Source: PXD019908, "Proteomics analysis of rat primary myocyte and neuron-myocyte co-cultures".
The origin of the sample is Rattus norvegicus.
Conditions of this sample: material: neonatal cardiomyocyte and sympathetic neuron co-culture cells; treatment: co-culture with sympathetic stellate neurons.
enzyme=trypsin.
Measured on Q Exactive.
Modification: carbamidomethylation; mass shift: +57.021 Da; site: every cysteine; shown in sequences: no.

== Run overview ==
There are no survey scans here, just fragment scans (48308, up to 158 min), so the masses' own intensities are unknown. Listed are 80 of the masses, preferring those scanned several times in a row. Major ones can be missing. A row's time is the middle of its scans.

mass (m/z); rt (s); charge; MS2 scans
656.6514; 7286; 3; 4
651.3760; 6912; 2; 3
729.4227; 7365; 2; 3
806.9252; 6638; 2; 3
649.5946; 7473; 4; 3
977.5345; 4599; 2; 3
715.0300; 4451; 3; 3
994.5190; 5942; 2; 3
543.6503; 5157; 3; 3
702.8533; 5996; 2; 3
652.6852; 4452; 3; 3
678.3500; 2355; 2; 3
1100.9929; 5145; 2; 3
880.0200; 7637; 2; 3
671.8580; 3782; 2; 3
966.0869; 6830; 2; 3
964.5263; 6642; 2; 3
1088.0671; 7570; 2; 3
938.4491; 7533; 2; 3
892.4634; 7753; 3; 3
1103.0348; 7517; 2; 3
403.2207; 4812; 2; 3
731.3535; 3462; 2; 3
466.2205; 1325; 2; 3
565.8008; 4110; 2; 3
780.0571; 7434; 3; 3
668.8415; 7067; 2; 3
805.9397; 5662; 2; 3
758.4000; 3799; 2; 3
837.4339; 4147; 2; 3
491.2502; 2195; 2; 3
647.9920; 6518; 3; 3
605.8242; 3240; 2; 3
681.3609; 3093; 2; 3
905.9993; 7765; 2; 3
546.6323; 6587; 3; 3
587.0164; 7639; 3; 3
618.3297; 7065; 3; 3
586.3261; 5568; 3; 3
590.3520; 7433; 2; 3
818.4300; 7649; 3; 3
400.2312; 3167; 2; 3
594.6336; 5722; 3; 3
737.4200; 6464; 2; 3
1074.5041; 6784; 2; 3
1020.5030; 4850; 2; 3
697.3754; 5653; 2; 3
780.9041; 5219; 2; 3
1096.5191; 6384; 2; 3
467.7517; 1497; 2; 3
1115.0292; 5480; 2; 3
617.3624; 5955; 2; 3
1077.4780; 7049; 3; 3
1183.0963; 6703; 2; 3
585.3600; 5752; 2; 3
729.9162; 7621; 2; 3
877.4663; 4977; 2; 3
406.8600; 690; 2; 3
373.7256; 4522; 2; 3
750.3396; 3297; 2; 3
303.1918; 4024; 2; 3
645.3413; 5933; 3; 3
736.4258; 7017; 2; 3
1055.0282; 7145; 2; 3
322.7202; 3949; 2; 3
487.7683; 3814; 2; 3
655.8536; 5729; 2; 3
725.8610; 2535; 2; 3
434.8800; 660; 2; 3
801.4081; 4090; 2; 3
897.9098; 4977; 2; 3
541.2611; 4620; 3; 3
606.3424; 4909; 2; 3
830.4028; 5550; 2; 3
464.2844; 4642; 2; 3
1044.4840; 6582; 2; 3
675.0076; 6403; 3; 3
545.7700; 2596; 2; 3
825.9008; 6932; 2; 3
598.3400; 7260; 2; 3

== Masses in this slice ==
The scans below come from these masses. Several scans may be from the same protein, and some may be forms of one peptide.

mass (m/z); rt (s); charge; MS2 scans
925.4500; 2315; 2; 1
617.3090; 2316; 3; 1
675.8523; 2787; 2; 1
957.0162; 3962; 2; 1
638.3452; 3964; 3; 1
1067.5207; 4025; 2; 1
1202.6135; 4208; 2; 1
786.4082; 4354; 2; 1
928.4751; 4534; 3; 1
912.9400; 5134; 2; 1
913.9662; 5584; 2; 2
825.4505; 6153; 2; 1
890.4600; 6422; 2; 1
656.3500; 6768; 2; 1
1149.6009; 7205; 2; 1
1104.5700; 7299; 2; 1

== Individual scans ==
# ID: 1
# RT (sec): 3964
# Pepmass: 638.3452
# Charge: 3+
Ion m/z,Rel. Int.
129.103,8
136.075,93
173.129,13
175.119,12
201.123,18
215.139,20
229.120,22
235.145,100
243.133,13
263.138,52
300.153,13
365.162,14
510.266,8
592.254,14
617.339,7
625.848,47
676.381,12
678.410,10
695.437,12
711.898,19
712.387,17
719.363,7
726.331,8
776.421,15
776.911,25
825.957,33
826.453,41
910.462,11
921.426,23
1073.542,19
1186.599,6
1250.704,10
Leading candidate: YVVEATPGSSLNPGLRPR
Est. probability: 90%
Other candidates: n/a
Peak assignments: 235.145 a2, 136.075 imm Y, 263.138 b2, 625.848 y12^2, 826.453 y16^2 isotope, 825.957 y16^2, 229.120 internal VE, 711.898 y14^2, 201.123 internal SL, 776.421 y15^2, 173.129 internal SL-CO, 695.437 y6, 175.119 y1, 676.381 y13^2, 678.410 y6-NH3, 1250.704 y12, 617.339 y12-NH3^2

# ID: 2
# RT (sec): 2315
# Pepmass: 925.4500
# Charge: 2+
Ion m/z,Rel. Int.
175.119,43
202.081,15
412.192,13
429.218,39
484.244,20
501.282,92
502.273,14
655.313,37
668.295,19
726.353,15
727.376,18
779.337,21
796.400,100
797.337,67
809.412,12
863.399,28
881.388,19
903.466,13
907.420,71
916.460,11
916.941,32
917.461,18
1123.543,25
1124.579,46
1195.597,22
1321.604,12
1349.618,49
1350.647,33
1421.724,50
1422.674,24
Leading candidate: NSARPEAPGTAAPEPASAR
Est. probability: 90%
Other candidates: n/a
Peak assignments: 501.282 y5, 1421.724 y15, 1349.618 b14, 1124.579 y12, 175.119 y1, 429.218 b4, 655.313 b6, 916.941 precursor-NH3^2, 863.399 b9-NH3, 1123.543 b12, 1195.597 y13, 484.244 y5-NH3, 727.376 y7, 202.081 b2, 726.353 b7, 412.192 b4-NH3, 916.460 precursor-H2O^2

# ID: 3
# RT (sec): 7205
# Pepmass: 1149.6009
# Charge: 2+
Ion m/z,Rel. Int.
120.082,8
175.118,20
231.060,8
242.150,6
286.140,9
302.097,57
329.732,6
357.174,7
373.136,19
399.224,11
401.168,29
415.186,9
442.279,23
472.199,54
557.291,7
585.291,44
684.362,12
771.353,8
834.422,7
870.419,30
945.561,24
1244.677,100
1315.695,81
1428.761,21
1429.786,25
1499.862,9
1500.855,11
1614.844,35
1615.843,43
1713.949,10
Leading candidate: DDAVALVDAIAPSDFVLGSPIGR
Est. probability: 99%
Other candidates: n/a
Peak assignments: 1244.677 y12, 1315.695 y13, 302.097 b3, 472.199 b5, 585.291 b6, 1615.843 y16 isotope, 1614.844 y16, 870.419 b9, 401.168 b4, 945.561 y9, 442.279 y4, 1428.761 y14, 175.118 y1, 684.362 b7, 399.224 internal ALVD, 1713.949 y17, 286.140 internal DAV, 120.082 imm F, 231.060 b2, 557.291 a6, 357.174 internal DAVA, 242.150 internal AVA

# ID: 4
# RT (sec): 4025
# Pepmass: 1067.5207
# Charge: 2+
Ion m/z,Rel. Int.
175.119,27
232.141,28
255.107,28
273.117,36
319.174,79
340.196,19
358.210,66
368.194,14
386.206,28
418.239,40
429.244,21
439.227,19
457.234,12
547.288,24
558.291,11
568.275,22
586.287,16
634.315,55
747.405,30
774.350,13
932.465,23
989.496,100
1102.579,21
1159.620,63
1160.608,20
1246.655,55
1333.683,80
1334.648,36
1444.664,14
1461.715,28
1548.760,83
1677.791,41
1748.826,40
Leading candidate: AGSGIAESQSSGLGGQLSEVSGR
Est. probability: 99%
Other candidates: n/a
Peak assignments: 989.496 y10, 1548.760 y16, 1333.683 y14, 319.174 y3, 358.210 a5, 1159.620 y12, 1246.655 y13, 634.315 y6, 1677.791 y17, 1748.826 y18, 418.239 y4, 273.117 b4, 747.405 y7, 255.107 b4-H2O, 232.141 y2, 1461.715 y15, 386.206 b5, 175.119 y1, 547.288 y5, 932.465 y9, 568.275 b7-H2O, 1102.579 y11, 429.244 a6, 439.227 b6-H2O, 586.287 b7, 368.194 b5-H2O, 457.234 b6, 558.291 a7

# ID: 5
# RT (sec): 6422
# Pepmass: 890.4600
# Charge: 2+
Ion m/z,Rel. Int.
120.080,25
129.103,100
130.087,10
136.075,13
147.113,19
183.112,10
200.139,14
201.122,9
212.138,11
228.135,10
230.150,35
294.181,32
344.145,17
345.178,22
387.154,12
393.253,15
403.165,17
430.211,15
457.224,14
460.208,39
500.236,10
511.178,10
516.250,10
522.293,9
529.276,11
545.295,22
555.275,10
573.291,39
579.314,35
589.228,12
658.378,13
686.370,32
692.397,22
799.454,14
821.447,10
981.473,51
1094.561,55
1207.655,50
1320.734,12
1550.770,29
Leading candidate: TKDDIIICEIGEVFK
Est. probability: 99%
Other candidates: n/a
Peak assignments: 129.103 y1-H2O, 1094.561 y9, 981.473 y8, 1207.655 y10, 460.208 b4, 573.291 b5, 579.314 y5, 230.150 b2, 686.370 b6, 294.181 y2, 1550.770 y13, 120.080 imm F, 692.397 y6, 345.178 b3, 545.295 a5, 147.113 y1, 403.165 internal ICE, 344.145 internal DDI, 393.253 y3, 799.454 b7, 658.378 a6, 1320.734 y11, 212.138 b2-H2O, 821.447 y7, 130.087 y1-NH3, 555.275 b5-H2O, 516.250 internal IICE, 522.293 y4

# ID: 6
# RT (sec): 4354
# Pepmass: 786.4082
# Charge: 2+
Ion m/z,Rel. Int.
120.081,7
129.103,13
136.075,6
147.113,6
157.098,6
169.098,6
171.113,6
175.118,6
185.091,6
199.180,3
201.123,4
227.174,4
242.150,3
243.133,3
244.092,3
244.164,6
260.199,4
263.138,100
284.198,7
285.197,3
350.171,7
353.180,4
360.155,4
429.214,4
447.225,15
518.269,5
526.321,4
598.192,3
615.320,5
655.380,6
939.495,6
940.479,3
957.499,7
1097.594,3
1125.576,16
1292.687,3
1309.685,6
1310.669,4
Leading candidate: KVNEALGGTSPAPSPF
Est. probability: 90%
Other candidates: n/a
Peak assignments: 263.138 y2, 1125.576 b12, 447.225 y4, 350.171 y3, 120.081 imm F, 957.499 b10, 185.091 internal SP, 939.495 b10-H2O, 169.098 internal PA, 1309.685 b14, 171.113 internal LG, 655.380 b6, 157.098 internal SP-CO, 615.320 y6, 518.269 y5, 429.214 y4-H2O, 353.180 internal SPAP, 242.150 internal ALG, 1097.594 a12, 244.092 internal NE, 940.479 b10-NH3

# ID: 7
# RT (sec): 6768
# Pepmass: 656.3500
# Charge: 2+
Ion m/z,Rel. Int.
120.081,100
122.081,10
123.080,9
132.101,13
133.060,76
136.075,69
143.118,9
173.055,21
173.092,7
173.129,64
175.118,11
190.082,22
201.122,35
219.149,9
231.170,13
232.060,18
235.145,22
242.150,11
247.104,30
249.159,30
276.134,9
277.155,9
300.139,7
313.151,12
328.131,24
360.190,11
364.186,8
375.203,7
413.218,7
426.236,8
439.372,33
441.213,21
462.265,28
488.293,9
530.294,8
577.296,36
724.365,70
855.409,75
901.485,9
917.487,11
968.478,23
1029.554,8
Leading candidate: unknown

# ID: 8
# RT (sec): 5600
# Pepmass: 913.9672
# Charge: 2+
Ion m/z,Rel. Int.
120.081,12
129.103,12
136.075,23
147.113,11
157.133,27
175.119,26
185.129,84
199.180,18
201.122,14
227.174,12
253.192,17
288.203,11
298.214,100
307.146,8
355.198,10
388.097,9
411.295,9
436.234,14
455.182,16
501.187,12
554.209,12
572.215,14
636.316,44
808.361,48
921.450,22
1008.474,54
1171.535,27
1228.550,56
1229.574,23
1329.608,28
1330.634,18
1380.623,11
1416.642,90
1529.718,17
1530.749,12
Leading candidate: ALLISTGYSLGDAEFNR
Est. probability: 99%
Other candidates: n/a
Peak assignments: 298.214 b3, 1416.642 y13, 185.129 b2, 1228.550 y11, 1008.474 y9, 808.361 y7, 636.316 y5, 1329.608 y12, 1171.535 y10, 157.133 a2, 175.119 y1, 136.075 imm Y, 921.450 y8, 199.180 internal LL-CO, 1529.718 y14, 201.122 internal IS, 436.234 y3, 120.081 imm F, 227.174 internal LL, 411.295 b4

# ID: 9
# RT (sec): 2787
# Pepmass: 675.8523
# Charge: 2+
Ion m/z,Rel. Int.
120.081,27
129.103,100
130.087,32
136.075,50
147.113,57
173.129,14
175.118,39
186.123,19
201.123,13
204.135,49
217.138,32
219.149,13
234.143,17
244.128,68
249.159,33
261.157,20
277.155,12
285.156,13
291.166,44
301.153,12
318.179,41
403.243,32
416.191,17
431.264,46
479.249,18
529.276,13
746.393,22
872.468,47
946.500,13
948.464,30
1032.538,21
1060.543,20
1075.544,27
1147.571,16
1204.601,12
Leading candidate: VFRPGLSDSTSGK
Est. probability: 90%
Other candidates: n/a
Peak assignments: 129.103 y1-H2O, 147.113 y1, 204.135 y2, 872.468 b8, 291.166 y3, 403.243 b3, 130.087 y1-NH3, 948.464 y10, 120.081 imm F, 1060.543 b10, 186.123 y2-H2O, 479.249 y5, 1147.571 b11, 219.149 a2, 1204.601 b12

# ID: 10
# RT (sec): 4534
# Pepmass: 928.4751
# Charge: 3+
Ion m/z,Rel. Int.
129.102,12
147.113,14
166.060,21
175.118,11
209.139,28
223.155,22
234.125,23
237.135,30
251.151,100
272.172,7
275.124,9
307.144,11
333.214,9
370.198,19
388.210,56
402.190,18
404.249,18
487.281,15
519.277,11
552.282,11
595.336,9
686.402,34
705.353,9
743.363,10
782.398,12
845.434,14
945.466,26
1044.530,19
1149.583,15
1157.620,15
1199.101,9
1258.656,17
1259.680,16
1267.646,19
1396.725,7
Leading candidate: LHHVSSLAWLDEHTLVTTSHDASVK
Est. probability: 99%
Other candidates: n/a
Peak assignments: 251.151 b2, 388.210 b3, 237.135 internal HV, 209.139 internal HV-CO, 945.466 y9, 223.155 a2, 1044.530 y10, 370.198 b3-H2O, 404.249 y4, 1258.656 y12, 487.281 b4, 1157.620 y11, 147.113 y1, 129.102 y1-H2O, 519.277 y5, 743.363 y7, 333.214 y3, 275.124 internal HH

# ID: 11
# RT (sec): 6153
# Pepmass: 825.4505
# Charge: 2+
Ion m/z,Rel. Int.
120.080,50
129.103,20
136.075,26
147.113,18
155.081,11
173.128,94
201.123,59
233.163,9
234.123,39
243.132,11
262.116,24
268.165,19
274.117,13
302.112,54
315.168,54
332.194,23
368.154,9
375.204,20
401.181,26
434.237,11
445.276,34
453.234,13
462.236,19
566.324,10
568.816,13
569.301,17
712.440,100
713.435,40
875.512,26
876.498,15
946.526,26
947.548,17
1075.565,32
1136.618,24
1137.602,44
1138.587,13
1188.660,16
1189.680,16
Leading candidate: TVNFLEAYPGILGQK
Est. probability: 99%
Other candidates: n/a
Peak assignments: 712.440 y7, 173.128 a2, 201.123 b2, 315.168 b3, 120.080 imm F, 445.276 y4, 1075.565 y10, 875.512 y8, 946.526 y9, 136.075 imm Y, 332.194 y3, 129.103 y1-H2O, 375.204 internal NFL, 268.165 internal PGI, 462.236 b4, 147.113 y1, 1188.660 y11, 155.081 internal PG, 243.132 internal LE

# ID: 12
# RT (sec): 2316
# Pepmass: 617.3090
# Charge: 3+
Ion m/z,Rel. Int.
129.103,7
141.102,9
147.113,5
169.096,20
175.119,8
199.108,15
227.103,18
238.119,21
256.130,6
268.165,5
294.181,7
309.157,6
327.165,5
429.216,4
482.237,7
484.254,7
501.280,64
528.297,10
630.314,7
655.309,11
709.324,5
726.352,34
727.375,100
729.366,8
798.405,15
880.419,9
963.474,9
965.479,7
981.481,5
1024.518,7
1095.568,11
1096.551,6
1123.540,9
Same neutral mass as scan 2, in a different charge state and at about the same time. The peaks in common include that scan's b4, b6, b7, b12, y1, y5 and y7.
Leading candidate: NSARPEAPGTAAPEPASAR
Est. probability: 99%
Other candidates: n/a
Peak assignments: 727.375 y7, 501.280 y5, 726.352 b7, 169.096 internal AP, 227.103 internal PE, 199.108 internal PE-CO, 798.405 y8, 655.309 b6, 141.102 internal AP-CO, 963.474 b10-H2O, 1123.540 b12, 880.419 b9, 175.119 y1, 482.237 b10-H2O^2, 630.314 y6, 484.254 y5-NH3, 981.481 b10, 709.324 b7-NH3, 327.165 internal APGT, 429.216 b4

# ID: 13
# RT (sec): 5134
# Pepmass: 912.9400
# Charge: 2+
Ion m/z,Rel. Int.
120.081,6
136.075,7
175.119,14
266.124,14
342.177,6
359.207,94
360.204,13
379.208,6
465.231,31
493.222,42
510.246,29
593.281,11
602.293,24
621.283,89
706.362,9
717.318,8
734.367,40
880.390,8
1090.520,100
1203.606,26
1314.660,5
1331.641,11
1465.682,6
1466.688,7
Leading candidate: unassigned

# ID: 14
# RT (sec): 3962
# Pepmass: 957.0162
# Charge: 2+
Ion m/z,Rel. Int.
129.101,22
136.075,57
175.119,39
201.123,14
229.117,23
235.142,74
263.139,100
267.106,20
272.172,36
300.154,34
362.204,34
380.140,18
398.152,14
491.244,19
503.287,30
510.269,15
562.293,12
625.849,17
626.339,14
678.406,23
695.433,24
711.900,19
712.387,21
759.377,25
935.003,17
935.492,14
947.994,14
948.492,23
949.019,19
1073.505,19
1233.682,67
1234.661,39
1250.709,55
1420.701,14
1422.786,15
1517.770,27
The same neutral mass as scan 1, at another charge and at about the same time. Shared peaks include scan 1's b2, y1, y6, y12, y12^2 and y14^2.
Leading candidate: YVVEATPGSSLNPGLRPR
Est. probability: 90%
Other candidates: n/a
Peak assignments: 263.139 b2, 235.142 a2, 1233.682 y12-NH3, 136.075 imm Y, 1250.709 y12, 175.119 y1, 272.172 y2, 300.154 internal VEA, 362.204 b3, 695.433 y6, 678.406 y6-NH3, 229.117 internal VE, 948.492 precursor-NH3^2, 711.900 y14^2, 491.244 b4, 625.849 y12^2, 1422.786 y14, 201.123 internal SL, 947.994 precursor-H2O^2, 562.293 b5

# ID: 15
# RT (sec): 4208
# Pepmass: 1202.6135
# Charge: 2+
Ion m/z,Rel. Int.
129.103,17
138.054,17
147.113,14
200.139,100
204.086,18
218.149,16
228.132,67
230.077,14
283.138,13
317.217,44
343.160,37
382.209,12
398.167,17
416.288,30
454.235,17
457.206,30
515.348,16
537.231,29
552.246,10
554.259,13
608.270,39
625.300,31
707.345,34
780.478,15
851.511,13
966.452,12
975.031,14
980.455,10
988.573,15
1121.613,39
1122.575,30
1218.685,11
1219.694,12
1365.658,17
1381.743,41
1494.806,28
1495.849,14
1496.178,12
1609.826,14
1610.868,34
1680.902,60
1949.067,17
Leading candidate: NIDNPAVADIYTEHAHQVVVAK
Est. probability: 99%
Other candidates: n/a
Peak assignments: 200.139 a2, 228.132 b2, 1680.902 y15, 317.217 y3, 1381.743 y12, 608.270 b6-NH3, 343.160 b3, 707.345 b7-NH3, 625.300 b6, 457.206 b4, 416.288 y4, 537.231 b5-NH3, 1494.806 y13, 398.167 internal DNPA, 129.103 y1-H2O, 218.149 y2, 515.348 y5, 988.573 y9, 780.478 y7, 147.113 y1, 1609.826 y14, 230.077 internal DN, 283.138 internal NPA, 554.259 b5, 851.511 y8, 382.209 internal NPAV

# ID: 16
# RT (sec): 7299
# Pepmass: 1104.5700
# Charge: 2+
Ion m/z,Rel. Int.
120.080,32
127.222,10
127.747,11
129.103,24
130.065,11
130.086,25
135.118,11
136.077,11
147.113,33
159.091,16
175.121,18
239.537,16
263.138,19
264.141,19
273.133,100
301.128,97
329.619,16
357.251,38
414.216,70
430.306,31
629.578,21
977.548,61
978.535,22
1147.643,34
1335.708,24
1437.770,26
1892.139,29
Leading candidate: NWIEEVTGMGIGTNFQLGLK selected as M+1
Est. probability: 90%
Other candidates: n/a
Peak assignments: 273.133 a2, 301.128 b2, 414.216 b3, 977.548 y9, 1147.643 y11, 147.113 y1, 120.080 imm F, 430.306 y4, 130.086 y1-NH3, 129.103 y1-H2O, 1335.708 y13, 159.091 imm W

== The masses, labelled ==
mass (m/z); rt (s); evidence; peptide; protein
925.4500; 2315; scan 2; NSARPEAPGTAAPEPASAR; Synpo2l
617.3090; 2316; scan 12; NSARPEAPGTAAPEPASAR; Synpo2l
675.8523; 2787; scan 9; VFRPGLSDSTSGK; Hspa13
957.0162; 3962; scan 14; YVVEATPGSSLNPGLRPR; Synpo2l
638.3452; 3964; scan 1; YVVEATPGSSLNPGLRPR; Synpo2l
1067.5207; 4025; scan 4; AGSGIAESQSSGLGGQLSEVSGR; Synpo2l
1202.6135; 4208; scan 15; NIDNPAVADIYTEHAHQVVVAK; Wdr1
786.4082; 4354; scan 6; KVNEALGGTSPAPSPF; Synpo2l
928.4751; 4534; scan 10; LHHVSSLAWLDEHTLVTTSHDASVK; Wdr1
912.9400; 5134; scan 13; no label; -
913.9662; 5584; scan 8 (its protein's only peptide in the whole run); ALLISTGYSLGDAEFNR; Actn4 (rests on one peptide)
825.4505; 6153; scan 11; TVNFLEAYPGILGQK; Acox3
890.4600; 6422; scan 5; TKDDIIICEIGEVFK; Samm50
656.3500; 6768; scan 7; no label; -
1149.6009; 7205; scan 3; DDAVALVDAIAPSDFVLGSPIGR; Acox3
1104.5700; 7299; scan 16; NWIEEVTGMGIGTNFQLGLK selected as M+1; Cnn3

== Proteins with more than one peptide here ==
- Scans 1, 2, 4, 6, 12 and 14: 4 peptides of Synaptopodin 2-like (Synpo2l, A0A8I5ZSY9). These scans cover residues 400-422, 529-544, 627-645 and 807-824 of its 1013 residues.
- Scans 3 and 11: 2 peptides of Peroxisomal acyl-coenzyme A oxidase 3 (Acox3, Q63448). These scans cover residues 485-499 and 635-657 of its 700 residues.
- Scans 10 and 15: 2 peptides of WD repeat-containing protein 1 (Wdr1, Q5RKI0). These scans cover residues 44-65 and 576-600 of its 606 residues.